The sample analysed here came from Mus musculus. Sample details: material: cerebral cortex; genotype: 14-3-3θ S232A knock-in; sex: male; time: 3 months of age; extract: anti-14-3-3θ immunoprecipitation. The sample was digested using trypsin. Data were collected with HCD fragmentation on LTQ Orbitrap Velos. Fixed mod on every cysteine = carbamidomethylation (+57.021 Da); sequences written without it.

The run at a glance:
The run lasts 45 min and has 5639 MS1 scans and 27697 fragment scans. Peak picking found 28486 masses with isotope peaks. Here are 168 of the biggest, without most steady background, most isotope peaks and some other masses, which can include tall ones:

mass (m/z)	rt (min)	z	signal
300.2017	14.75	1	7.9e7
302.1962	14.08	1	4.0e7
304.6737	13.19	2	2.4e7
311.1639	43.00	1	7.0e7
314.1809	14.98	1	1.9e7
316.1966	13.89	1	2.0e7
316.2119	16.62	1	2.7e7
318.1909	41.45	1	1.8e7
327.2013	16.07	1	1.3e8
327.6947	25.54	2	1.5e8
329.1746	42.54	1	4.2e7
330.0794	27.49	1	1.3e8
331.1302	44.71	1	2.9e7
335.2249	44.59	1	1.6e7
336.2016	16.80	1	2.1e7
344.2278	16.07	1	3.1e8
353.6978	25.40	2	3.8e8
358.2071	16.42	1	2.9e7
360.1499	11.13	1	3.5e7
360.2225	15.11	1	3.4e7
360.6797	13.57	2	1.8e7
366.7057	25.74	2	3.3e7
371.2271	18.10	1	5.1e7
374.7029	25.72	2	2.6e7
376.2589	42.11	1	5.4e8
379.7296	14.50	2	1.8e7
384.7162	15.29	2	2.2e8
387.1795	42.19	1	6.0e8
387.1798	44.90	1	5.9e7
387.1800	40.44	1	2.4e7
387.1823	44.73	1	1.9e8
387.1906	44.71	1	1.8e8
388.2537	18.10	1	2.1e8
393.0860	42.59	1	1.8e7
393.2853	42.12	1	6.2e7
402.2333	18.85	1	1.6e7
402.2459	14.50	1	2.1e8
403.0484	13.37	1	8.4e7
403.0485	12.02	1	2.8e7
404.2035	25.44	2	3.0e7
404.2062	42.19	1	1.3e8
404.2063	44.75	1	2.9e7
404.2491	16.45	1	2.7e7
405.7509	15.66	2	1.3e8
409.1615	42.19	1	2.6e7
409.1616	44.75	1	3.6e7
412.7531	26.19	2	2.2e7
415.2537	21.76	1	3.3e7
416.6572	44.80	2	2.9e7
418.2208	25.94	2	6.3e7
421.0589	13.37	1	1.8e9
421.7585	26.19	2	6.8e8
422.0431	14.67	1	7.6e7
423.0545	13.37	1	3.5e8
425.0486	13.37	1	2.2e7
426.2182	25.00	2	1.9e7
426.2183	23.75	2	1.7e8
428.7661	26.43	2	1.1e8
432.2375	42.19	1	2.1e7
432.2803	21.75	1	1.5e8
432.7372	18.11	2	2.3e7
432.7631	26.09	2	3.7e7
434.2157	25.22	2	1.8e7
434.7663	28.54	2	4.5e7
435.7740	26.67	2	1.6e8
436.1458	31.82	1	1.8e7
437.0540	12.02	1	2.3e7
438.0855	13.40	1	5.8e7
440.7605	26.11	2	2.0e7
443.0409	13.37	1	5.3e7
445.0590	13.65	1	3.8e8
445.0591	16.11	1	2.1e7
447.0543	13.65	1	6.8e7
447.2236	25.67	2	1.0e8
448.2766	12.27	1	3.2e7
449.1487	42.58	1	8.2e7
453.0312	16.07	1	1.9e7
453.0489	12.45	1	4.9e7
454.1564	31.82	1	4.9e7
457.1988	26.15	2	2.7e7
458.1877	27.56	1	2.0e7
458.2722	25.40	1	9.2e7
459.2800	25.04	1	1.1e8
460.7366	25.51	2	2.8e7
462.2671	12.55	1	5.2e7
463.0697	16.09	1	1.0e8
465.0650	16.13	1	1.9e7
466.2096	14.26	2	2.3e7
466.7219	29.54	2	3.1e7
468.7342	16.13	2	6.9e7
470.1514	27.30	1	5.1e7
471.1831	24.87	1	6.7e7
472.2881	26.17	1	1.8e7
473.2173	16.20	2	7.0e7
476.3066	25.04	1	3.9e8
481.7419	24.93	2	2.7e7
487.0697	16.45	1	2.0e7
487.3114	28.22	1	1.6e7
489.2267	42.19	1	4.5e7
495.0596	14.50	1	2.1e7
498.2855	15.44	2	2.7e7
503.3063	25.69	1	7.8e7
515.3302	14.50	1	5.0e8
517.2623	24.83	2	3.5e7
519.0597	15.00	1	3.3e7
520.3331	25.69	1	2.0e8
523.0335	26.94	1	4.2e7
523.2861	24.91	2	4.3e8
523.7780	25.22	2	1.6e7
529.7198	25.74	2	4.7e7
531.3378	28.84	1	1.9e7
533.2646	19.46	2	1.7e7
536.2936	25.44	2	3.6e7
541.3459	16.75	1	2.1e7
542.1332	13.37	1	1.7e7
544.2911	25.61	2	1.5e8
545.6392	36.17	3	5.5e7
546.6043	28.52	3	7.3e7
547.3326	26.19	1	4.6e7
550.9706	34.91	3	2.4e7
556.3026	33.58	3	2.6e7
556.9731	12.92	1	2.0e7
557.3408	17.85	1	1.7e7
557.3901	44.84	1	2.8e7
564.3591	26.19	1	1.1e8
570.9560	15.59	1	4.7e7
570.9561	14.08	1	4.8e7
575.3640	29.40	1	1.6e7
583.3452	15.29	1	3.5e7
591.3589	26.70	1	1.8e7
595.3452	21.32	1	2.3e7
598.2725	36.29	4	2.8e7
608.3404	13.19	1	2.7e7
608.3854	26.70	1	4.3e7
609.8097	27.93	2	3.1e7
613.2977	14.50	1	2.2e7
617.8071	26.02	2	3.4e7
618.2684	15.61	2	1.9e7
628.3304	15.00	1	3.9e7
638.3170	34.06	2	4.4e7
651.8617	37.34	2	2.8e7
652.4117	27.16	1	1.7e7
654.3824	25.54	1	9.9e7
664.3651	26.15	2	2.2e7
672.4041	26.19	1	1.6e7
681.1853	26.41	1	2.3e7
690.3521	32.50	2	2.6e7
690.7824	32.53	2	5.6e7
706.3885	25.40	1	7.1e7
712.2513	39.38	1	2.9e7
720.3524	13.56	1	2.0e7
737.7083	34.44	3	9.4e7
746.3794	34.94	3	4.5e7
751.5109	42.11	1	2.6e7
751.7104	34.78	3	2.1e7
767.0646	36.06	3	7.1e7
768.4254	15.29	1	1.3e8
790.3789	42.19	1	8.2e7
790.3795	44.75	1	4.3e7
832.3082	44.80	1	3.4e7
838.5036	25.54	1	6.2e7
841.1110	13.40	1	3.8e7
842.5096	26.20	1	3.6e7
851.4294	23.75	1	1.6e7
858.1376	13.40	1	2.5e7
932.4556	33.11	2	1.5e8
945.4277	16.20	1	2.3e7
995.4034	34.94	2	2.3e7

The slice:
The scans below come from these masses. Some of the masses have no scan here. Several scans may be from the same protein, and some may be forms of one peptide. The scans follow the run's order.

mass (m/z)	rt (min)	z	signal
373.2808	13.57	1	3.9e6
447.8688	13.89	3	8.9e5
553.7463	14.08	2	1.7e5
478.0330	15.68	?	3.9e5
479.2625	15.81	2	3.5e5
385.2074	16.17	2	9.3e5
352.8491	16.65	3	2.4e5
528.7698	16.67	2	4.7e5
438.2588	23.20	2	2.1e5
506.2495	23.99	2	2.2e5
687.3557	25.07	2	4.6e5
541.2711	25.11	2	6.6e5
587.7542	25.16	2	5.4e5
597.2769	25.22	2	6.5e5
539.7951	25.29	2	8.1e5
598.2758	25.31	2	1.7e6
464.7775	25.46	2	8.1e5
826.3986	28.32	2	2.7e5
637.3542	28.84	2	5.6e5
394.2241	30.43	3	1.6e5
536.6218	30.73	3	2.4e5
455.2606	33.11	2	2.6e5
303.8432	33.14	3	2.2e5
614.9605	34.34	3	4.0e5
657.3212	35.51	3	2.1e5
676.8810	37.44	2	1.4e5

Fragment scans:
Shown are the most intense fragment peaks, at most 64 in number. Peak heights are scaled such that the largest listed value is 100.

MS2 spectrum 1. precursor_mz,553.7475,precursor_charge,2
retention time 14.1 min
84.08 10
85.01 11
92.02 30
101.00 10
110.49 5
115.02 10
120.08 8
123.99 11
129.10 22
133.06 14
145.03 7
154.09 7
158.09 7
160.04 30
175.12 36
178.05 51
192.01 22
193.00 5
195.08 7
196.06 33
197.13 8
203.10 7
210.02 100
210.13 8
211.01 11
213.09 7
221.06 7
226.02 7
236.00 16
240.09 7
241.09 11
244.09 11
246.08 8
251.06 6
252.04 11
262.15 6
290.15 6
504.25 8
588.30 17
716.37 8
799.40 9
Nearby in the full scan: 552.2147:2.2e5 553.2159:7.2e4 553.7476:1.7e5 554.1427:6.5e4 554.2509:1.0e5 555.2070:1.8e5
Candidates, best first:
  DQM[Oxidation]QGQLDR 90%
Protein: Pleckstrin homology domain containing, family A member 5 (Plekha5, E9Q6H8)
Peak annotations:
84.08 10 (?)
85.01 11 (?)
92.02 30 (?)
101.00 10 (?)
110.49 5 (?)
115.02 10 (?)
120.08 8 (?)
123.99 11 (?)
129.10 22 (?)
133.06 14 (?)
145.03 7 (?)
154.09 7 (?)
158.09 7 (y1-NH3)
160.04 30 (?)
175.12 36 (y1)
178.05 51 (?)
192.01 22 (?)
193.00 5 (?)
195.08 7 (?)
196.06 33 (?)
197.13 8 (?)
203.10 7 (?)
210.02 100 (?)
210.13 8 (?)
211.01 11 (?)
213.09 7 (?)
221.06 7 (?)
226.02 7 (?)
236.00 16 (?)
240.09 7 (?)
241.09 11 (?)
244.09 11 (b2)
246.08 8 (?)
251.06 6 (?)
252.04 11 (?)
262.15 6 (?)
290.15 6 (y2)
504.25 8 (?)
588.30 17 (?)
716.37 8 (y6)
799.40 9 (?)

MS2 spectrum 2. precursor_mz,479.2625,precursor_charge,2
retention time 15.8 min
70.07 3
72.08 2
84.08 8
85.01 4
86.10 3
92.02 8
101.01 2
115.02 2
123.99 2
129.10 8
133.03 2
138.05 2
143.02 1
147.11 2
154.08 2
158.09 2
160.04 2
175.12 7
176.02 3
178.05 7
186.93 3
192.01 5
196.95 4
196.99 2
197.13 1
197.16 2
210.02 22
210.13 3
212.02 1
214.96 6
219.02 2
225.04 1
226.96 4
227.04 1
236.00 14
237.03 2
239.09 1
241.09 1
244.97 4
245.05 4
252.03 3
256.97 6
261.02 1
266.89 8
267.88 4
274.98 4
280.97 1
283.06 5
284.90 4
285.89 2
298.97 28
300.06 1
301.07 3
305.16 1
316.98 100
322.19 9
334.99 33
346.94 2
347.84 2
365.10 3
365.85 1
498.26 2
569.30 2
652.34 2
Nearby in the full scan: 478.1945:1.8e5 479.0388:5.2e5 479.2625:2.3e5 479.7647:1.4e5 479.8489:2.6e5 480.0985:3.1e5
Candidates, best first:
  KIM[Oxidation]APPER 90%
Protein: Capping protein inhibiting regulator of actin like (Cracdl, E9Q3M9)
Peak annotations:
70.07 3 (imm P)
72.08 2 (?)
84.08 8 (imm K-NH3)
85.01 4 (?)
86.10 3 (imm L/I)
92.02 8 (?)
101.01 2 (?)
115.02 2 (?)
123.99 2 (?)
129.10 8 (?)
133.03 2 (?)
138.05 2 (?)
143.02 1 (?)
147.11 2 (?)
154.08 2 (?)
158.09 2 (y1-NH3)
160.04 2 (?)
175.12 7 (y1)
176.02 3 (?)
178.05 7 (?)
186.93 3 (?)
192.01 5 (?)
196.95 4 (?)
196.99 2 (?)
197.13 1 (?)
197.16 2 (?)
210.02 22 (?)
210.13 3 (?)
212.02 1 (?)
214.96 6 (?)
219.02 2 (?)
225.04 1 (?)
226.96 4 (?)
227.04 1 (?)
236.00 14 (?)
237.03 2 (?)
239.09 1 (?)
241.09 1 (?)
244.97 4 (?)
245.05 4 (?)
252.03 3 (?)
256.97 6 (?)
261.02 1 (?)
266.89 8 (?)
267.88 4 (?)
274.98 4 (?)
280.97 1 (?)
283.06 5 (?)
284.90 4 (?)
285.89 2 (?)
298.97 28 (?)
300.06 1 (?)
301.07 3 (?)
305.16 1 (?)
316.98 100 (?)
322.19 9 (?)
334.99 33 (?)
346.94 2 (?)
347.84 2 (?)
365.10 3 (?)
365.85 1 (?)
498.26 2 (y4)
569.30 2 (y5)
652.34 2 (y6-CH4SO)

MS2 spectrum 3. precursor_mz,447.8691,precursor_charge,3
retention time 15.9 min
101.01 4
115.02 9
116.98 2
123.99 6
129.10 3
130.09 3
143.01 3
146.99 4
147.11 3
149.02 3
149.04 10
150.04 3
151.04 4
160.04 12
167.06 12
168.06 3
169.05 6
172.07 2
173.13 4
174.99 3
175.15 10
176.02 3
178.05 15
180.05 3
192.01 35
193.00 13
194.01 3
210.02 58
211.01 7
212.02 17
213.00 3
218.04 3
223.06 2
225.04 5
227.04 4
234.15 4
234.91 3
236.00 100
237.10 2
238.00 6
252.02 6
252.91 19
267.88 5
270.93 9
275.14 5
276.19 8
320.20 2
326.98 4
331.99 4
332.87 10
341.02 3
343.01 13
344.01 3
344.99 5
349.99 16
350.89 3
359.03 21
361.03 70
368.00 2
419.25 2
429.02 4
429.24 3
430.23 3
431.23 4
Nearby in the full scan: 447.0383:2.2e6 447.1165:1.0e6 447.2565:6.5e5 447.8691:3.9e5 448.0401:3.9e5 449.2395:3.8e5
Candidates, best first: no confident match

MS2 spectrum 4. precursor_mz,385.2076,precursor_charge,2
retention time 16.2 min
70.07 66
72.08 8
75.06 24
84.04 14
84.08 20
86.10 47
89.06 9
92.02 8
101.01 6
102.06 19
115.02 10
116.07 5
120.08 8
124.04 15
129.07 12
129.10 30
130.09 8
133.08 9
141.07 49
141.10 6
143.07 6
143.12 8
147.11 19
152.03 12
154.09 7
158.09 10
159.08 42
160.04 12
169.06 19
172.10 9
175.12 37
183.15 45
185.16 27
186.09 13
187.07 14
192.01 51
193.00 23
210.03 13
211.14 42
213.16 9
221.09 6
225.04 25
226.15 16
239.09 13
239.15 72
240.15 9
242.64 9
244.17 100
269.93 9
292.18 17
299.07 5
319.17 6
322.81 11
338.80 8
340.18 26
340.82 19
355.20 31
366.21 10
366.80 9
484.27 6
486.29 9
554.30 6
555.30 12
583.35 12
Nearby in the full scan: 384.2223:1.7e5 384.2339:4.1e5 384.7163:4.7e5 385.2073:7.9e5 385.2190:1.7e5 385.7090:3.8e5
Candidates, best first:
  DAPLPEK 35%
  DAPIPEK 35%
  DAPLEPK 10%
  something else 20%
Protein: SWI/SNF complex subunit SMARCC1 (Smarcc1, P97496) (or a close relative), if the peptide is right
Peak annotations for the first candidate:
70.07 66 (imm P)
72.08 8 (?)
75.06 24 (?)
84.04 14 (imm E-H2O)
84.08 20 (imm K-NH3)
86.10 47 (imm L/I)
89.06 9 (?)
92.02 8 (?)
101.01 6 (?)
102.06 19 (imm E)
115.02 10 (?)
116.07 5 (?)
120.08 8 (?)
124.04 15 (?)
129.07 12 (?)
129.10 30 (y1-H2O)
130.09 8 (y1-NH3)
133.08 9 (?)
141.07 49 (?)
141.10 6 (?)
143.07 6 (?)
143.12 8 (?)
147.11 19 (y1)
152.03 12 (?)
154.09 7 (?)
158.09 10 (?)
159.08 42 (a2)
160.04 12 (?)
169.06 19 (b2-H2O)
172.10 9 (?)
175.12 37 (?)
183.15 45 (?)
185.16 27 (?)
186.09 13 (?)
187.07 14 (b2)
192.01 51 (?)
193.00 23 (?)
210.03 13 (?)
211.14 42 (?)
213.16 9 (?)
221.09 6 (?)
225.04 25 (?)
226.15 16 (?)
239.09 13 (?)
239.15 72 (?)
240.15 9 (?)
242.64 9 (?)
244.17 100 (?)
269.93 9 (?)
292.18 17 (y5(2+))
299.07 5 (?)
319.17 6 (?)
322.81 11 (?)
338.80 8 (?)
340.18 26 (int. LPE)
340.82 19 (?)
355.20 31 (y3-H2O)
366.21 10 (?)
366.80 9 (?)
484.27 6 (?)
486.29 9 (y4)
554.30 6 (?)
555.30 12 (?)
583.35 12 (y5)

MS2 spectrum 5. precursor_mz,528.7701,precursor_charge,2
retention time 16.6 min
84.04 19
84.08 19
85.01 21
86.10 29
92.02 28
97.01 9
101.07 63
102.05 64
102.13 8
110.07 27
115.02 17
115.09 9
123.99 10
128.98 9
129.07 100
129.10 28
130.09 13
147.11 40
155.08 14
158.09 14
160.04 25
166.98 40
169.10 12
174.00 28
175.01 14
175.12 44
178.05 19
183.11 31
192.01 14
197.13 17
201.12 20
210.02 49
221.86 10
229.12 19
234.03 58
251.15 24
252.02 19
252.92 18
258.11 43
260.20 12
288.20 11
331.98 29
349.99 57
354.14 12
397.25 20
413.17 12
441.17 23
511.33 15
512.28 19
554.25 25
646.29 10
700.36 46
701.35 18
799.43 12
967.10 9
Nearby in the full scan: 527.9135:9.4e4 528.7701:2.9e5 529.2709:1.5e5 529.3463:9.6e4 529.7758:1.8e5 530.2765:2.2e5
Candidates, best first:
  GAEVSTDHLK 99%
Protein: Striated muscle-specific serine/threonine-protein kinase (Speg, Q62407)
Peak annotations:
84.04 19 (imm E-H2O)
84.08 19 (imm K-NH3)
85.01 21 (?)
86.10 29 (imm L/I)
92.02 28 (?)
97.01 9 (?)
101.07 63 (a2)
102.05 64 (imm E)
102.13 8 (?)
110.07 27 (imm H)
115.02 17 (?)
115.09 9 (?)
123.99 10 (?)
128.98 9 (?)
129.07 100 (b2)
129.10 28 (y1-H2O)
130.09 13 (y1-NH3)
147.11 40 (y1)
155.08 14 (?)
158.09 14 (?)
160.04 25 (?)
166.98 40 (?)
169.10 12 (?)
174.00 28 (?)
175.01 14 (?)
175.12 44 (?)
178.05 19 (?)
183.11 31 (?)
192.01 14 (?)
197.13 17 (?)
201.12 20 (?)
210.02 49 (?)
221.86 10 (?)
229.12 19 (?)
234.03 58 (?)
251.15 24 (?)
252.02 19 (?)
252.92 18 (?)
258.11 43 (b3)
260.20 12 (y2)
288.20 11 (?)
331.98 29 (?)
349.99 57 (?)
354.14 12 (int. TDH)
397.25 20 (y3)
413.17 12 (?)
441.17 23 (int. STDH)
511.33 15 (?)
512.28 19 (y4)
554.25 25 (?)
646.29 10 (?)
700.36 46 (y6)
701.35 18 (?)
799.43 12 (y7)
967.10 9 (?)

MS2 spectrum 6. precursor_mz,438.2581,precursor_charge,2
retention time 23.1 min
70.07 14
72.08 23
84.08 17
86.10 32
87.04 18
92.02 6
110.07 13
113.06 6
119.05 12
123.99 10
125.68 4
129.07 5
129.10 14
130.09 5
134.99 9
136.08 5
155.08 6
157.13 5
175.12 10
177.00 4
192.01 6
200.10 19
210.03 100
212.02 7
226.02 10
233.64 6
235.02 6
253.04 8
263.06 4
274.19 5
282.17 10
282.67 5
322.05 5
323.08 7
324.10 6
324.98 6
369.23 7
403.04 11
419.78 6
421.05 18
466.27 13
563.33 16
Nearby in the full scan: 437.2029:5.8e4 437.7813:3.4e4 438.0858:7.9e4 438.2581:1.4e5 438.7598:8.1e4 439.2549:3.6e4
Candidates, best first:
  AGALPPPPR 99%
Protein: Voltage-gated inwardly rectifying potassium channel KCNH2 (Kcnh2, O35219)
Peak annotations:
70.07 14 (imm P)
72.08 23 (?)
84.08 17 (?)
86.10 32 (imm L/I)
87.04 18 (?)
92.02 6 (?)
110.07 13 (?)
113.06 6 (?)
119.05 12 (?)
123.99 10 (?)
125.68 4 (?)
129.07 5 (b2)
129.10 14 (?)
130.09 5 (?)
134.99 9 (?)
136.08 5 (?)
155.08 6 (?)
157.13 5 (?)
175.12 10 (y1)
177.00 4 (?)
192.01 6 (?)
200.10 19 (b3)
210.03 100 (?)
212.02 7 (?)
226.02 10 (?)
233.64 6 (y4(2+))
235.02 6 (?)
253.04 8 (?)
263.06 4 (?)
274.19 5 (?)
282.17 10 (y5(2+))
282.67 5 (?)
322.05 5 (?)
323.08 7 (?)
324.10 6 (?)
324.98 6 (?)
369.23 7 (y3)
403.04 11 (?)
419.78 6 (?)
421.05 18 (?)
466.27 13 (y4)
563.33 16 (y5)

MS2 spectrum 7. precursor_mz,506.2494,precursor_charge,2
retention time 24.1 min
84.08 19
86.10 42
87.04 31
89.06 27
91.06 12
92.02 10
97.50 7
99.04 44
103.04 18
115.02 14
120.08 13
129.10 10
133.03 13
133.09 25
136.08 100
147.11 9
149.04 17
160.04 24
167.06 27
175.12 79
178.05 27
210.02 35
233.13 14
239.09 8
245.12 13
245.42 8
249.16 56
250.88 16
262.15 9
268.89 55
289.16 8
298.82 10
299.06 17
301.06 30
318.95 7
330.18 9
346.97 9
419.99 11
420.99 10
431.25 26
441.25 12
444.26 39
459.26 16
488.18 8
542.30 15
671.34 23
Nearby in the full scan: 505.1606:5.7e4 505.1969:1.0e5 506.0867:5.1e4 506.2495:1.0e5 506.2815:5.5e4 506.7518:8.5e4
Candidates, best first: no confident match

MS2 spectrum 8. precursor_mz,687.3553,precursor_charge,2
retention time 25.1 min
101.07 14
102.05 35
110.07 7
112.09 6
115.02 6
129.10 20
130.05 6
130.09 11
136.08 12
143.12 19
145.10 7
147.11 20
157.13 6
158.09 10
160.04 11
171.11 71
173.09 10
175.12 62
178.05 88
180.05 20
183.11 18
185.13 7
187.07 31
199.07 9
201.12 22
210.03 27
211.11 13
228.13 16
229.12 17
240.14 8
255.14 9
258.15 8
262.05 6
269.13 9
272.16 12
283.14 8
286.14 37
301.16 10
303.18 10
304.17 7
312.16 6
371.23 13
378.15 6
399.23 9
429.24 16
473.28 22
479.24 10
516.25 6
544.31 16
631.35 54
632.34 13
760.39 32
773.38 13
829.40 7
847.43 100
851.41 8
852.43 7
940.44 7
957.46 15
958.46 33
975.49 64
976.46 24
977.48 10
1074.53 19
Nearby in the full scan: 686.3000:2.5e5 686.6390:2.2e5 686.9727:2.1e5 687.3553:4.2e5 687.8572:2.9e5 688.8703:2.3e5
Candidates, best first:
  LGEVQSESAGIQR 99%
Protein: Pleckstrin homology domain containing, family A member 5 (Plekha5, E9Q6H8)
Peak annotations:
101.07 14 (imm Q)
102.05 35 (imm E)
110.07 7 (?)
112.09 6 (imm R-NH3)
115.02 6 (?)
129.10 20 (?)
130.05 6 (?)
130.09 11 (?)
136.08 12 (?)
143.12 19 (a2)
145.10 7 (?)
147.11 20 (?)
157.13 6 (?)
158.09 10 (y1-NH3)
160.04 11 (?)
171.11 71 (b2)
173.09 10 (?)
175.12 62 (y1)
178.05 88 (?)
180.05 20 (?)
183.11 18 (?)
185.13 7 (?)
187.07 31 (int. GE)
199.07 9 (?)
201.12 22 (int. EV-CO)
210.03 27 (?)
211.11 13 (int. EV-H2O)
228.13 16 (int. VQ)
229.12 17 (int. EV)
240.14 8 (?)
255.14 9 (?)
258.15 8 (?)
262.05 6 (?)
269.13 9 (?)
272.16 12 (a3)
283.14 8 (?)
286.14 37 (?)
301.16 10 (?)
303.18 10 (y2)
304.17 7 (?)
312.16 6 (?)
371.23 13 (a4)
378.15 6 (?)
399.23 9 (b4)
429.24 16 (?)
473.28 22 (y4)
479.24 10 (y9-H2O(2+))
516.25 6 (?)
544.31 16 (y5)
631.35 54 (y6)
632.34 13 (?)
760.39 32 (y7)
773.38 13 (?)
829.40 7 (?)
847.43 100 (y8)
851.41 8 (?)
852.43 7 (?)
940.44 7 (b10-H2O)
957.46 15 (y9-H2O)
958.46 33 (b10)
975.49 64 (y9)
976.46 24 (?)
977.48 10 (?)
1074.53 19 (y10)

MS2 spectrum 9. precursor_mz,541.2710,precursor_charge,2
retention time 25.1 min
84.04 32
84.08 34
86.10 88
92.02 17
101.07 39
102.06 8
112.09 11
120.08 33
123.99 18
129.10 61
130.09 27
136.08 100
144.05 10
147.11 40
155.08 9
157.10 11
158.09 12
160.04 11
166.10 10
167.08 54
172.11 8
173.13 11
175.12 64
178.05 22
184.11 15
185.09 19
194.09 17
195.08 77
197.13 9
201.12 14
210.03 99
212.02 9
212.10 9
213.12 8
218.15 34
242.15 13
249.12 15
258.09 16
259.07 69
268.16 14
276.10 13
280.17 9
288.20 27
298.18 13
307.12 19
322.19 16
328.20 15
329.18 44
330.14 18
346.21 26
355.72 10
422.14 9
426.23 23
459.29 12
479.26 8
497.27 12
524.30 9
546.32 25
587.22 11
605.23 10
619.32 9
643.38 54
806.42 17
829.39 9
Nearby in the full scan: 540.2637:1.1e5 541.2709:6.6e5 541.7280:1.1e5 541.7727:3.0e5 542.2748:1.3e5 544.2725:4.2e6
Candidates, best first:
  QM[Oxidation]YPSIQAK 99%
Protein: Neurofibromin (Nf1, Q04690)
Peak annotations:
84.04 32 (imm Q-NH3)
84.08 34 (imm K-NH3)
86.10 88 (imm L/I)
92.02 17 (?)
101.07 39 (a1)
102.06 8 (?)
112.09 11 (?)
120.08 33 (?)
123.99 18 (?)
129.10 61 (y1-H2O)
130.09 27 (y1-NH3)
136.08 100 (imm Y)
144.05 10 (?)
147.11 40 (y1)
155.08 9 (?)
157.10 11 (?)
158.09 12 (?)
160.04 11 (?)
166.10 10 (?)
167.08 54 (int. PS-H2O)
172.11 8 (?)
173.13 11 (?)
175.12 64 (?)
178.05 22 (?)
184.11 15 (?)
185.09 19 (int. PS)
194.09 17 (?)
195.08 77 (?)
197.13 9 (?)
201.12 14 (y2-NH3)
210.03 99 (?)
212.02 9 (?)
212.10 9 (b2-CH4SO)
213.12 8 (?)
218.15 34 (y2)
242.15 13 (int. IQ)
249.12 15 (?)
258.09 16 (b2-H2O)
259.07 69 (b2-NH3)
268.16 14 (?)
276.10 13 (b2)
280.17 9 (?)
288.20 27 (?)
298.18 13 (?)
307.12 19 (?)
322.19 16 (y6(2+))
328.20 15 (y3-H2O)
329.18 44 (y3-NH3)
330.14 18 (?)
346.21 26 (y3)
355.72 10 (?)
422.14 9 (b3-NH3)
426.23 23 (int. PSIQ)
459.29 12 (y4)
479.26 8 (?)
497.27 12 (int. PSIQA)
524.30 9 (?)
546.32 25 (y5)
587.22 11 (?)
605.23 10 (b5-H2O)
619.32 9 (?)
643.38 54 (y6)
806.42 17 (?)
829.39 9 (?)

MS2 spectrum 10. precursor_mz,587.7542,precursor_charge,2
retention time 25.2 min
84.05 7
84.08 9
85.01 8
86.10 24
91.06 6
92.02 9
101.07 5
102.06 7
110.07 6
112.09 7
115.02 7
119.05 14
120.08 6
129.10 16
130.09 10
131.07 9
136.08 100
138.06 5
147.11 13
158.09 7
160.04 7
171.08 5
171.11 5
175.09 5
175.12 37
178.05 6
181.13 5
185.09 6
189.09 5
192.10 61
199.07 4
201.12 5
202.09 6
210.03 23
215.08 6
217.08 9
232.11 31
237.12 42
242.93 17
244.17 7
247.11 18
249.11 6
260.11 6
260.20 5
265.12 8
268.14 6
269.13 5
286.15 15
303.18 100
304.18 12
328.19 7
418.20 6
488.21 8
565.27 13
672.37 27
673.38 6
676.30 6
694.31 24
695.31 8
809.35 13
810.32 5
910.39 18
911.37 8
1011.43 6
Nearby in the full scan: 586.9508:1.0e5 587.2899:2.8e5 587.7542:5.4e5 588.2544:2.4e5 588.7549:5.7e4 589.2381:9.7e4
Candidates, best first:
  YTTDEFDQR 99%
Protein: Neurofibromin (Nf1, Q04690)
Peak annotations:
84.05 7 (imm E-H2O)
84.08 9 (?)
85.01 8 (?)
86.10 24 (?)
91.06 6 (?)
92.02 9 (?)
101.07 5 (imm Q)
102.06 7 (imm E)
110.07 6 (?)
112.09 7 (imm R-NH3)
115.02 7 (?)
119.05 14 (?)
120.08 6 (imm F)
129.10 16 (?)
130.09 10 (?)
131.07 9 (?)
136.08 100 (imm Y)
138.06 5 (?)
147.11 13 (?)
158.09 7 (y1-NH3)
160.04 7 (?)
171.08 5 (?)
171.11 5 (?)
175.09 5 (?)
175.12 37 (y1)
178.05 6 (?)
181.13 5 (?)
185.09 6 (?)
189.09 5 (int. TD-CO)
192.10 61 (?)
199.07 4 (int. TD-H2O)
201.12 5 (?)
202.09 6 (?)
210.03 23 (?)
215.08 6 (?)
217.08 9 (int. TD)
232.11 31 (?)
237.12 42 (a2)
242.93 17 (?)
244.17 7 (?)
247.11 18 (b2-H2O)
249.11 6 (?)
260.11 6 (?)
260.20 5 (?)
265.12 8 (b2)
268.14 6 (?)
269.13 5 (?)
286.15 15 (y2-NH3)
303.18 100 (y2)
304.18 12 (?)
328.19 7 (?)
418.20 6 (y3)
488.21 8 (?)
565.27 13 (y4)
672.37 27 (?)
673.38 6 (?)
676.30 6 (y5-H2O)
694.31 24 (y5)
695.31 8 (?)
809.35 13 (y6)
810.32 5 (?)
910.39 18 (y7)
911.37 8 (?)
1011.43 6 (y8)

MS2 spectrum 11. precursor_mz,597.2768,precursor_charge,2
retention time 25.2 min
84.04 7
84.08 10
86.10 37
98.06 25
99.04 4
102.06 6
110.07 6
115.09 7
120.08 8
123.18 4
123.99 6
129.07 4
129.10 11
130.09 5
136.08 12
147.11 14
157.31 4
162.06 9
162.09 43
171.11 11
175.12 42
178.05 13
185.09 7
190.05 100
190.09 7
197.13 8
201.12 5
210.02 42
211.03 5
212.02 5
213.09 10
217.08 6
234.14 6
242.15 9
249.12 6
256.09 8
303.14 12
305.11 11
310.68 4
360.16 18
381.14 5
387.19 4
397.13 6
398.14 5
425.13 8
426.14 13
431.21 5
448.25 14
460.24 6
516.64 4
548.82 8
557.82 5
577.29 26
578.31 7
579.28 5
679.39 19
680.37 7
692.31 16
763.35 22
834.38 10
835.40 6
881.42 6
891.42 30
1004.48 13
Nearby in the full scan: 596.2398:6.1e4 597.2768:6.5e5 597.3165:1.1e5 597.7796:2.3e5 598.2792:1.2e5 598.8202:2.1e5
Candidates, best first:
  [Acetyl]-M[Oxidation]LGAADESSVR 99%
Protein: Kinesin-like protein KIF21A (Kif21a, Q9QXL2)
Peak annotations:
84.04 7 (imm E-H2O)
84.08 10 (?)
86.10 37 (imm L/I)
98.06 25 (?)
99.04 4 (?)
102.06 6 (imm E)
110.07 6 (?)
115.09 7 (?)
120.08 8 (?)
123.18 4 (?)
123.99 6 (?)
129.07 4 (int. GA)
129.10 11 (?)
130.09 5 (?)
136.08 12 (?)
147.11 14 (?)
157.31 4 (?)
162.06 9 (a1)
162.09 43 (?)
171.11 11 (int. LG)
175.12 42 (y1)
178.05 13 (?)
185.09 7 (?)
190.05 100 (b1)
190.09 7 (?)
197.13 8 (?)
201.12 5 (?)
210.02 42 (?)
211.03 5 (?)
212.02 5 (?)
213.09 10 (?)
217.08 6 (int. ES)
234.14 6 (?)
242.15 9 (int. LGA)
249.12 6 (?)
256.09 8 (?)
303.14 12 (b2)
305.11 11 (?)
310.68 4 (?)
360.16 18 (b3)
381.14 5 (?)
387.19 4 (?)
397.13 6 (?)
398.14 5 (?)
425.13 8 (?)
426.14 13 (?)
431.21 5 (?)
448.25 14 (y4)
460.24 6 (?)
516.64 4 (?)
548.82 8 (?)
557.82 5 (?)
577.29 26 (y5)
578.31 7 (?)
579.28 5 (?)
679.39 19 (?)
680.37 7 (?)
692.31 16 (y6)
763.35 22 (y7)
834.38 10 (?)
835.40 6 (?)
881.42 6 (?)
891.42 30 (y9)
1004.48 13 (?)

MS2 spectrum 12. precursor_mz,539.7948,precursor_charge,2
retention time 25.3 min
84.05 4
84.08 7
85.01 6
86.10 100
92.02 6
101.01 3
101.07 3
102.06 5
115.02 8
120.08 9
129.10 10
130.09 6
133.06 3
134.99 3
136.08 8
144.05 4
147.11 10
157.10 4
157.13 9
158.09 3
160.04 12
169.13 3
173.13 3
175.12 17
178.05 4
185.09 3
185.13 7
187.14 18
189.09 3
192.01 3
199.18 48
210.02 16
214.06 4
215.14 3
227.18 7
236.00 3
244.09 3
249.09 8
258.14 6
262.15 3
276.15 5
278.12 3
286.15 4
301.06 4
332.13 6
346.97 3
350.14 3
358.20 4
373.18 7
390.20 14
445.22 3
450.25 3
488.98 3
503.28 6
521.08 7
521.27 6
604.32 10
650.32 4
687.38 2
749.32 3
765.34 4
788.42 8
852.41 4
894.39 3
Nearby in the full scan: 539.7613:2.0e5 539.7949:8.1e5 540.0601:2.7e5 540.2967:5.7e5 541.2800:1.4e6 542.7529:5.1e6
Candidates, best first:
  LITM[Oxidation]TINEK 99%
Protein: Neurofibromin (Nf1, Q04690)
Peak annotations:
84.05 4 (imm E-H2O)
84.08 7 (imm K-NH3)
85.01 6 (?)
86.10 100 (imm L/I)
92.02 6 (?)
101.01 3 (?)
101.07 3 (?)
102.06 5 (imm E)
115.02 8 (?)
120.08 9 (?)
129.10 10 (y1-H2O)
130.09 6 (y1-NH3)
133.06 3 (?)
134.99 3 (?)
136.08 8 (?)
144.05 4 (?)
147.11 10 (y1)
157.10 4 (?)
157.13 9 (?)
158.09 3 (?)
160.04 12 (?)
169.13 3 (?)
173.13 3 (?)
175.12 17 (?)
178.05 4 (?)
185.09 3 (?)
185.13 7 (?)
187.14 18 (int. IT-CO)
189.09 3 (?)
192.01 3 (?)
199.18 48 (a2)
210.02 16 (?)
214.06 4 (?)
215.14 3 (int. IT)
227.18 7 (b2)
236.00 3 (?)
244.09 3 (int. NE)
249.09 8 (int. TM[Oxidation])
258.14 6 (y2-H2O)
262.15 3 (?)
276.15 5 (y2)
278.12 3 (?)
286.15 4 (?)
301.06 4 (?)
332.13 6 (?)
346.97 3 (?)
350.14 3 (?)
358.20 4 (?)
373.18 7 (y3-NH3)
390.20 14 (y3)
445.22 3 (?)
450.25 3 (?)
488.98 3 (?)
503.28 6 (y4)
521.08 7 (?)
521.27 6 (?)
604.32 10 (y5)
650.32 4 (?)
687.38 2 (?)
749.32 3 (?)
765.34 4 (?)
788.42 8 (?)
852.41 4 (y7)
894.39 3 (?)

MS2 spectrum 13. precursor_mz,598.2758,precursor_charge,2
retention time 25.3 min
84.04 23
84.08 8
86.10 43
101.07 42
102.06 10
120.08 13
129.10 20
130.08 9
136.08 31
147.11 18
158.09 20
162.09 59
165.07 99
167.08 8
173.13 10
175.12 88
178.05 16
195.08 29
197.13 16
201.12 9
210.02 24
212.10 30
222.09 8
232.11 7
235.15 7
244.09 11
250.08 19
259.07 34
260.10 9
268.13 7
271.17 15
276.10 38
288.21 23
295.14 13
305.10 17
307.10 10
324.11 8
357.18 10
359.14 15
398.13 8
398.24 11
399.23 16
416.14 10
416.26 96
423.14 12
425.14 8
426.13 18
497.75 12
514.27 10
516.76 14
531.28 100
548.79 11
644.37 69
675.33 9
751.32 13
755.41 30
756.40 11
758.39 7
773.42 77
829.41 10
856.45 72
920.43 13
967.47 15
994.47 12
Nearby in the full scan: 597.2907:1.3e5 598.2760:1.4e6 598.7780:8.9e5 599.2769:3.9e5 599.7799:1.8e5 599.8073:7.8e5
Candidates, best first:
  M[Oxidation]QM[Oxidation]EIDQLR 99%
Protein: Liprin-alpha-3 (Ppfia3, P60469)
Peak annotations:
84.04 23 (imm E-H2O)
84.08 8 (?)
86.10 43 (imm L/I)
101.07 42 (imm Q)
102.06 10 (imm E)
120.08 13 (?)
129.10 20 (?)
130.08 9 (?)
136.08 31 (?)
147.11 18 (?)
158.09 20 (y1-NH3)
162.09 59 (?)
165.07 99 (?)
167.08 8 (?)
173.13 10 (?)
175.12 88 (y1)
178.05 16 (?)
195.08 29 (?)
197.13 16 (?)
201.12 9 (?)
210.02 24 (?)
212.10 30 (b2-CH4SO)
222.09 8 (?)
232.11 7 (?)
235.15 7 (?)
244.09 11 (int. DQ)
250.08 19 (?)
259.07 34 (b2-NH3)
260.10 9 (?)
268.13 7 (?)
271.17 15 (y2-NH3)
276.10 38 (b2)
288.21 23 (y2)
295.14 13 (?)
305.10 17 (?)
307.10 10 (?)
324.11 8 (?)
357.18 10 (int. IDQ)
359.14 15 (b3-CH4SO)
398.13 8 (?)
398.24 11 (?)
399.23 16 (y3-NH3)
416.14 10 (?)
416.26 96 (y3)
423.14 12 (b3)
425.14 8 (?)
426.13 18 (?)
497.75 12 (?)
514.27 10 (y4-NH3)
516.76 14 (?)
531.28 100 (y4)
548.79 11 (?)
644.37 69 (y5)
675.33 9 (?)
751.32 13 (?)
755.41 30 (y6-H2O)
756.40 11 (y6-NH3)
758.39 7 (?)
773.42 77 (y6)
829.41 10 (?)
856.45 72 (y7-CH4SO)
920.43 13 (y7)
967.47 15 (?)
994.47 12 (?)

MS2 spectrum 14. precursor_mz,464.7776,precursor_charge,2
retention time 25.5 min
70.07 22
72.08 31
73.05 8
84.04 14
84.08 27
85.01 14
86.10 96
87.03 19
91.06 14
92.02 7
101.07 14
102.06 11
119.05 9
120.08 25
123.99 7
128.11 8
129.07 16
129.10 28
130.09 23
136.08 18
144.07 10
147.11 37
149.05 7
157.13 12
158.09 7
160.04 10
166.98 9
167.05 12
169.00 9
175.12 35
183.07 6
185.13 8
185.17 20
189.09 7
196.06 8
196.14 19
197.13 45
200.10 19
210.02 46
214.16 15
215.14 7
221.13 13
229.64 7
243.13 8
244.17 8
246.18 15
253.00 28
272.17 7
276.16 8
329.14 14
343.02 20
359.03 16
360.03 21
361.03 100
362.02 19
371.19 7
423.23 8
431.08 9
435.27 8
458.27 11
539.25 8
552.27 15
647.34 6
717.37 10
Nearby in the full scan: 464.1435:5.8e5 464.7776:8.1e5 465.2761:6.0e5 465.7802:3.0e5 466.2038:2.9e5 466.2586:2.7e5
Candidates, best first:
  QIAQEIVK 85%
  something else 15%
Protein: Kinase suppressor of Ras 2 (Ksr2, Q3UVC0)
Peak annotations:
70.07 22 (?)
72.08 31 (imm V)
73.05 8 (?)
84.04 14 (imm E-H2O)
84.08 27 (imm K-NH3)
85.01 14 (?)
86.10 96 (imm L/I)
87.03 19 (?)
91.06 14 (?)
92.02 7 (?)
101.07 14 (a1)
102.06 11 (imm E)
119.05 9 (?)
120.08 25 (?)
123.99 7 (?)
128.11 8 (?)
129.07 16 (?)
129.10 28 (y1-H2O)
130.09 23 (y1-NH3)
136.08 18 (?)
144.07 10 (?)
147.11 37 (y1)
149.05 7 (?)
157.13 12 (?)
158.09 7 (?)
160.04 10 (?)
166.98 9 (?)
167.05 12 (?)
169.00 9 (?)
175.12 35 (?)
183.07 6 (?)
185.13 8 (?)
185.17 20 (?)
189.09 7 (?)
196.06 8 (?)
196.14 19 (?)
197.13 45 (?)
200.10 19 (?)
210.02 46 (?)
214.16 15 (a2)
215.14 7 (?)
221.13 13 (?)
229.64 7 (?)
243.13 8 (?)
244.17 8 (?)
246.18 15 (y2)
253.00 28 (?)
272.17 7 (?)
276.16 8 (?)
329.14 14 (int. AQE)
343.02 20 (?)
359.03 16 (?)
360.03 21 (?)
361.03 100 (?)
362.02 19 (?)
371.19 7 (int. QEI)
423.23 8 (b4-H2O)
431.08 9 (?)
435.27 8 (?)
458.27 11 (?)
539.25 8 (?)
552.27 15 (b5-H2O)
647.34 6 (?)
717.37 10 (?)

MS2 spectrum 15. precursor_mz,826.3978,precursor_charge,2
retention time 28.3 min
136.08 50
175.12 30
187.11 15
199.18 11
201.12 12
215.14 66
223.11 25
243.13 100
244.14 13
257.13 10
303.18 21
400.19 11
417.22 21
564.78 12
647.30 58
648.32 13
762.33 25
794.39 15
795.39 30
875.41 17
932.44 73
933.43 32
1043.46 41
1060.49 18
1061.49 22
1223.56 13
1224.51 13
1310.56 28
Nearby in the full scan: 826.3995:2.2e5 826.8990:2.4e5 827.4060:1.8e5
Candidates, best first:
  LEVSYQGLDTENQR 99%
Protein: Girdin (Ccdc88a, Q5SNZ0)
Peak annotations:
136.08 50 (imm Y)
175.12 30 (y1)
187.11 15 (int. VS)
199.18 11 (?)
201.12 12 (?)
215.14 66 (a2)
223.11 25 (?)
243.13 100 (b2)
244.14 13 (?)
257.13 10 (?)
303.18 21 (y2)
400.19 11 (y3-NH3)
417.22 21 (y3)
564.78 12 (?)
647.30 58 (y5)
648.32 13 (?)
762.33 25 (y6)
794.39 15 (?)
795.39 30 (?)
875.41 17 (y7)
932.44 73 (y8)
933.43 32 (?)
1043.46 41 (y9-NH3)
1060.49 18 (y9)
1061.49 22 (y9 isotope)
1223.56 13 (y10)
1224.51 13 (?)
1310.56 28 (?)

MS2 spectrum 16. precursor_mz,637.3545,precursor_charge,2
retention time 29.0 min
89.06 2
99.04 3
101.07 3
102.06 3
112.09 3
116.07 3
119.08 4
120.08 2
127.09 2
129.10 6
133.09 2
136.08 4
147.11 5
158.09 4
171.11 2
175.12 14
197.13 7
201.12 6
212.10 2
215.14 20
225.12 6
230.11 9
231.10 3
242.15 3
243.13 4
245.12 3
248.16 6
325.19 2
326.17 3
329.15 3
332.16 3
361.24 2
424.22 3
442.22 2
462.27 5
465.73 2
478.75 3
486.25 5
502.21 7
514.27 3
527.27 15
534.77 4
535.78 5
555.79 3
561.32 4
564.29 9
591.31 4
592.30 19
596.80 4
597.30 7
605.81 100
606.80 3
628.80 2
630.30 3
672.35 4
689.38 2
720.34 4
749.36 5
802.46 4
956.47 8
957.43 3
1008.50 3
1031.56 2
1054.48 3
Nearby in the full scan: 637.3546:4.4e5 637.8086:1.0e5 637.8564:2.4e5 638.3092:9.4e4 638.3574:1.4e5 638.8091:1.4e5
Candidates, best first:
  EITQLQAEITK 99%
Protein: Huntingtin-associated protein 1 (Hap1, O35668)
Peak annotations:
89.06 2 (?)
99.04 3 (?)
101.07 3 (imm Q)
102.06 3 (a1)
112.09 3 (?)
116.07 3 (?)
119.08 4 (?)
120.08 2 (?)
127.09 2 (?)
129.10 6 (y1-H2O)
133.09 2 (?)
136.08 4 (?)
147.11 5 (y1)
158.09 4 (?)
171.11 2 (?)
175.12 14 (?)
197.13 7 (?)
201.12 6 (?)
212.10 2 (?)
215.14 20 (a2)
225.12 6 (b2-H2O)
230.11 9 (?)
231.10 3 (?)
242.15 3 (?)
243.13 4 (b2)
245.12 3 (?)
248.16 6 (y2)
325.19 2 (?)
326.17 3 (b3-H2O)
329.15 3 (?)
332.16 3 (?)
361.24 2 (y3)
424.22 3 (?)
442.22 2 (?)
462.27 5 (?)
465.73 2 (?)
478.75 3 (?)
486.25 5 (?)
502.21 7 (?)
514.27 3 (?)
527.27 15 (?)
534.77 4 (?)
535.78 5 (?)
555.79 3 (?)
561.32 4 (y5)
564.29 9 (?)
591.31 4 (?)
592.30 19 (?)
596.80 4 (?)
597.30 7 (?)
605.81 100 (?)
606.80 3 (?)
628.80 2 (?)
630.30 3 (?)
672.35 4 (y6-NH3)
689.38 2 (y6)
720.34 4 (?)
749.36 5 (?)
802.46 4 (y7)
956.47 8 (?)
957.43 3 (?)
1008.50 3 (?)
1031.56 2 (y9)
1054.48 3 (?)

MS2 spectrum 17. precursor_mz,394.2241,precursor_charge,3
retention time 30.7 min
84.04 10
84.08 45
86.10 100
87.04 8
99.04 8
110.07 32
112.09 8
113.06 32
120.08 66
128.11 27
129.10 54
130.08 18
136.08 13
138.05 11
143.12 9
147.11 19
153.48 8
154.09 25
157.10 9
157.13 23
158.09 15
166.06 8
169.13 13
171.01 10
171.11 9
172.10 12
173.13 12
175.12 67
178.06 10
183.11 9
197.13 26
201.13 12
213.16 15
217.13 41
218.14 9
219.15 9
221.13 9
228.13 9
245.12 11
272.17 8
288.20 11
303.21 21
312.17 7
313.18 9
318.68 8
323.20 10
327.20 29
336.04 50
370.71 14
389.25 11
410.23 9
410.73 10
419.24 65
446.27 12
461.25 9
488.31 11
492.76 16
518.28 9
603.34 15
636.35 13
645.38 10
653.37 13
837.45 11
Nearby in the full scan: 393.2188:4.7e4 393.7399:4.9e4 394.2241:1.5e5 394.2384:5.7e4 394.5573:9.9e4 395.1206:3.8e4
Candidates, best first:
  VPFPSPQRPR 99%
Protein: DENN domain containing 4A (Dennd4a, E9Q8V6)
Peak annotations:
84.04 10 (imm Q-NH3)
84.08 45 (?)
86.10 100 (?)
87.04 8 (?)
99.04 8 (?)
110.07 32 (?)
112.09 8 (imm R-NH3)
113.06 32 (?)
120.08 66 (imm F)
128.11 27 (?)
129.10 54 (?)
130.08 18 (?)
136.08 13 (?)
138.05 11 (?)
143.12 9 (?)
147.11 19 (?)
153.48 8 (?)
154.09 25 (?)
157.10 9 (?)
157.13 23 (?)
158.09 15 (y1-NH3)
166.06 8 (?)
169.13 13 (a2)
171.01 10 (?)
171.11 9 (?)
172.10 12 (?)
173.13 12 (?)
175.12 67 (y1)
178.06 10 (?)
183.11 9 (?)
197.13 26 (b2)
201.13 12 (?)
213.16 15 (?)
217.13 41 (?)
218.14 9 (?)
219.15 9 (?)
221.13 9 (?)
228.13 9 (?)
245.12 11 (?)
272.17 8 (y2)
288.20 11 (?)
303.21 21 (?)
312.17 7 (?)
313.18 9 (?)
318.68 8 (y5-NH3(2+))
323.20 10 (?)
327.20 29 (y5(2+))
336.04 50 (?)
370.71 14 (y6(2+))
389.25 11 (?)
410.23 9 (y7-H2O(2+))
410.73 10 (y7-NH3(2+))
419.24 65 (y7(2+))
446.27 12 (?)
461.25 9 (?)
488.31 11 (?)
492.76 16 (y8(2+))
518.28 9 (?)
603.34 15 (?)
636.35 13 (y5-NH3)
645.38 10 (?)
653.37 13 (?)
837.45 11 (?)

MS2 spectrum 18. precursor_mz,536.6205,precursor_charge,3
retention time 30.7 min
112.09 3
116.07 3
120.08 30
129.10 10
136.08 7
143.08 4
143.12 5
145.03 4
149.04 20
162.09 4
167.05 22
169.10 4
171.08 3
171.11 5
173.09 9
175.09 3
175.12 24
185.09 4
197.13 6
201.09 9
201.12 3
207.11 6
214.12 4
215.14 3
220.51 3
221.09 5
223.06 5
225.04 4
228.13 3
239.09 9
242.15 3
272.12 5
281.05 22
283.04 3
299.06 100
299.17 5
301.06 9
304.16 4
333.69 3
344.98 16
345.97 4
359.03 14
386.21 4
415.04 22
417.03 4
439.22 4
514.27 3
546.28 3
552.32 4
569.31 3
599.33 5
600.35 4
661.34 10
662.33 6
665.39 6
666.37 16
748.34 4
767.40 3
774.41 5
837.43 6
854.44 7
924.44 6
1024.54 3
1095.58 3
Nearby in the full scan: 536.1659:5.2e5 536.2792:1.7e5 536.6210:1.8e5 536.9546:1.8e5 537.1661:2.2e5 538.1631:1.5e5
Candidates, best first:
  AEAAAVAGLSTPGSLHR 99%
Protein: Arf-GAP with GTPase, ANK repeat and PH domain-containing protein 2 (Agap2, Q3UHD9)
Peak annotations:
112.09 3 (imm R-NH3)
116.07 3 (?)
120.08 30 (?)
129.10 10 (?)
136.08 7 (?)
143.08 4 (?)
143.12 5 (?)
145.03 4 (?)
149.04 20 (?)
162.09 4 (?)
167.05 22 (?)
169.10 4 (?)
171.08 3 (?)
171.11 5 (?)
173.09 9 (a2)
175.09 3 (?)
175.12 24 (y1)
185.09 4 (?)
197.13 6 (?)
201.09 9 (b2)
201.12 3 (?)
207.11 6 (?)
214.12 4 (?)
215.14 3 (?)
220.51 3 (?)
221.09 5 (?)
223.06 5 (?)
225.04 4 (?)
228.13 3 (?)
239.09 9 (?)
242.15 3 (?)
272.12 5 (b3)
281.05 22 (?)
283.04 3 (?)
299.06 100 (?)
299.17 5 (?)
301.06 9 (?)
304.16 4 (?)
333.69 3 (y6(2+))
344.98 16 (?)
345.97 4 (?)
359.03 14 (?)
386.21 4 (?)
415.04 22 (?)
417.03 4 (?)
439.22 4 (?)
514.27 3 (?)
546.28 3 (?)
552.32 4 (?)
569.31 3 (y5)
599.33 5 (?)
600.35 4 (?)
661.34 10 (?)
662.33 6 (?)
665.39 6 (?)
666.37 16 (y6)
748.34 4 (?)
767.40 3 (?)
774.41 5 (?)
837.43 6 (y8-NH3)
854.44 7 (y8)
924.44 6 (?)
1024.54 3 (y10)
1095.58 3 (y11)

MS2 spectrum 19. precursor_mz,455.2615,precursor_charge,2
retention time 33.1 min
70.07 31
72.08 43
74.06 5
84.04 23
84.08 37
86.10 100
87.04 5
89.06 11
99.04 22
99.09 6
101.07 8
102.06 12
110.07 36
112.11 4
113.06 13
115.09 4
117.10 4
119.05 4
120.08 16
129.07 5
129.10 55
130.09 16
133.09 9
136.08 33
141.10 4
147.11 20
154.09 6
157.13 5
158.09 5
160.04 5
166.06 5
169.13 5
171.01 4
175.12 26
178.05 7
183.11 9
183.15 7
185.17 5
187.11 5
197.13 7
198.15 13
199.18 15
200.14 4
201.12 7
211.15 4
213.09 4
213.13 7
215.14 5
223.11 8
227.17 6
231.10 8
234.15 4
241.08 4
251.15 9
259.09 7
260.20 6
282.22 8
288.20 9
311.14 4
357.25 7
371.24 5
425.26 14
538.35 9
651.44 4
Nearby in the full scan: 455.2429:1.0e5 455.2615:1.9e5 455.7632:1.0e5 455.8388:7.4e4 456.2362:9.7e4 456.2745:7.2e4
Candidates, best first:
  EEILHLR 95%
Protein: Huntingtin-associated protein 1 (Hap1, O35668)
Peak annotations:
70.07 31 (?)
72.08 43 (?)
74.06 5 (?)
84.04 23 (imm E-H2O)
84.08 37 (?)
86.10 100 (imm L/I)
87.04 5 (?)
89.06 11 (?)
99.04 22 (?)
99.09 6 (?)
101.07 8 (?)
102.06 12 (a1)
110.07 36 (imm H)
112.11 4 (?)
113.06 13 (?)
115.09 4 (?)
117.10 4 (?)
119.05 4 (?)
120.08 16 (?)
129.07 5 (?)
129.10 55 (?)
130.09 16 (?)
133.09 9 (?)
136.08 33 (?)
141.10 4 (?)
147.11 20 (?)
154.09 6 (?)
157.13 5 (?)
158.09 5 (y1-NH3)
160.04 5 (?)
166.06 5 (?)
169.13 5 (?)
171.01 4 (?)
175.12 26 (y1)
178.05 7 (?)
183.11 9 (?)
183.15 7 (?)
185.17 5 (?)
187.11 5 (?)
197.13 7 (?)
198.15 13 (?)
199.18 15 (?)
200.14 4 (?)
201.12 7 (?)
211.15 4 (?)
213.09 4 (?)
213.13 7 (?)
215.14 5 (?)
223.11 8 (?)
227.17 6 (?)
231.10 8 (a2)
234.15 4 (?)
241.08 4 (b2-H2O)
251.15 9 (?)
259.09 7 (b2)
260.20 6 (?)
282.22 8 (?)
288.20 9 (y2)
311.14 4 (?)
357.25 7 (?)
371.24 5 (?)
425.26 14 (y3)
538.35 9 (y4)
651.44 4 (y5)

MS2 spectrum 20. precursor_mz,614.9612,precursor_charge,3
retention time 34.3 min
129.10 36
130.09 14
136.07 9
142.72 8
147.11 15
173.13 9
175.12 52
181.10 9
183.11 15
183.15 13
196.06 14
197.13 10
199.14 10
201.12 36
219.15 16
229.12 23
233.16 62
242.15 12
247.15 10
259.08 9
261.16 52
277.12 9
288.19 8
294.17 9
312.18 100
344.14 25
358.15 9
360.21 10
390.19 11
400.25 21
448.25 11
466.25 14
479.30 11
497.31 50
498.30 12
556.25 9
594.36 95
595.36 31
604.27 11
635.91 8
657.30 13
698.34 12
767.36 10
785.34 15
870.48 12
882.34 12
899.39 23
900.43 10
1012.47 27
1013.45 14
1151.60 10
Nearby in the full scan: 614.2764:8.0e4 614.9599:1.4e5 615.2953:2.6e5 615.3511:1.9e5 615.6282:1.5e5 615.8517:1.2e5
Candidates, best first:
  IDDLQM[Oxidation]VLNQTEDHR 99%
Protein: V-type proton ATPase 116 kDa subunit a 1 (Atp6v0a1, Q9Z1G4)
Peak annotations:
129.10 36 (?)
130.09 14 (?)
136.07 9 (?)
142.72 8 (?)
147.11 15 (?)
173.13 9 (?)
175.12 52 (y1)
181.10 9 (?)
183.11 15 (?)
183.15 13 (?)
196.06 14 (?)
197.13 10 (?)
199.14 10 (?)
201.12 36 (a2)
219.15 16 (?)
229.12 23 (b2)
233.16 62 (?)
242.15 12 (?)
247.15 10 (?)
259.08 9 (?)
261.16 52 (?)
277.12 9 (?)
288.19 8 (?)
294.17 9 (y2-H2O)
312.18 100 (y2)
344.14 25 (b3)
358.15 9 (?)
360.21 10 (?)
390.19 11 (?)
400.25 21 (?)
448.25 11 (?)
466.25 14 (?)
479.30 11 (?)
497.31 50 (?)
498.30 12 (?)
556.25 9 (y4)
594.36 95 (?)
595.36 31 (?)
604.27 11 (?)
635.91 8 (?)
657.30 13 (y5)
698.34 12 (?)
767.36 10 (?)
785.34 15 (y6)
870.48 12 (?)
882.34 12 (?)
899.39 23 (y7)
900.43 10 (?)
1012.47 27 (y8)
1013.45 14 (?)
1151.60 10 (?)

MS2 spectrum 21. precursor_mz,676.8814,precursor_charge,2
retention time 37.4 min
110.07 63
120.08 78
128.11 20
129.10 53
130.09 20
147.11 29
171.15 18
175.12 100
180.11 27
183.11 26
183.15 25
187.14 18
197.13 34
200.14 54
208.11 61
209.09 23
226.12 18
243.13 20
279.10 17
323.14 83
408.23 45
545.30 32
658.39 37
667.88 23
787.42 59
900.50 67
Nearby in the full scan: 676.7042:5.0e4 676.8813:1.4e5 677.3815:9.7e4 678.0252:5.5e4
Candidates, best first:
  QPNILEILQER 99%
Protein: E3 ubiquitin-protein ligase HECW2 (Hecw2, Q6I6G8)
Peak annotations:
110.07 63 (?)
120.08 78 (?)
128.11 20 (?)
129.10 53 (?)
130.09 20 (?)
147.11 29 (?)
171.15 18 (?)
175.12 100 (y1)
180.11 27 (?)
183.11 26 (?)
183.15 25 (?)
187.14 18 (?)
197.13 34 (?)
200.14 54 (?)
208.11 61 (b2-H2O)
209.09 23 (b2-NH3)
226.12 18 (b2)
243.13 20 (int. LE)
279.10 17 (?)
323.14 83 (b3-NH3)
408.23 45 (?)
545.30 32 (y4)
658.39 37 (y5)
667.88 23 (parent-H2O(2+))
787.42 59 (y6)
900.50 67 (y7)

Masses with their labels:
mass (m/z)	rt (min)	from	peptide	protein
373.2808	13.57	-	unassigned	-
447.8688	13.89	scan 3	unassigned	-
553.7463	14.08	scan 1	DQM[Oxidation]QGQLDR	Plekha5
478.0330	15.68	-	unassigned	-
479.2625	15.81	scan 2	KIM[Oxidation]APPER	Cracdl
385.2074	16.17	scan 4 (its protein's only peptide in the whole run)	DAPLPEK (only a guess)	Smarcc1 (or a close relative), if the peptide is right (rests on one peptide)
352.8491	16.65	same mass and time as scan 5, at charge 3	GAEVSTDHLK	Speg
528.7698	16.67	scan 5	GAEVSTDHLK	Speg
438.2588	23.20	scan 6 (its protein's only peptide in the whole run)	AGALPPPPR	Kcnh2 (rests on one peptide)
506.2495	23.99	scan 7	unassigned	-
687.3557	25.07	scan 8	LGEVQSESAGIQR	Plekha5
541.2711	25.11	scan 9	QM[Oxidation]YPSIQAK	Nf1
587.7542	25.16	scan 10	YTTDEFDQR	Nf1
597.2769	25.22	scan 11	[Acetyl]-M[Oxidation]LGAADESSVR	Kif21a
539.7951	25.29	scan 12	LITM[Oxidation]TINEK	Nf1
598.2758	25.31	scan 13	M[Oxidation]QM[Oxidation]EIDQLR	Ppfia3
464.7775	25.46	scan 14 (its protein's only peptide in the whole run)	QIAQEIVK	Ksr2 (rests on one peptide)
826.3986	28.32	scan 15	LEVSYQGLDTENQR	Ccdc88a
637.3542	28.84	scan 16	EITQLQAEITK	Hap1
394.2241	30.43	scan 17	VPFPSPQRPR	Dennd4a
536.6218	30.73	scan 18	AEAAAVAGLSTPGSLHR	Agap2
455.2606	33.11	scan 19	EEILHLR	Hap1
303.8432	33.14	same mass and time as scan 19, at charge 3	EEILHLR	Hap1
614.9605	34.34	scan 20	IDDLQM[Oxidation]VLNQTEDHR	Atp6v0a1
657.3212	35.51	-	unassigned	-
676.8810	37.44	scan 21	QPNILEILQER	Hecw2

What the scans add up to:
- Scans 1 and 8: 2 peptides of Pleckstrin homology domain containing, family A member 5 (Plekha5, E9Q6H8). These scans cover residues 837-858 of its 1269 residues.
- Scans 9, 10 and 12: 3 peptides of Neurofibromin (Nf1, Q04690). These scans cover residues 1980-1997 and 2631-2639 of its 2841 residues.
- Scans 16 and 19: 2 peptides of Huntingtin-associated protein 1 (Hap1, O35668). These scans cover residues 193-199 and 336-346 of its 628 residues.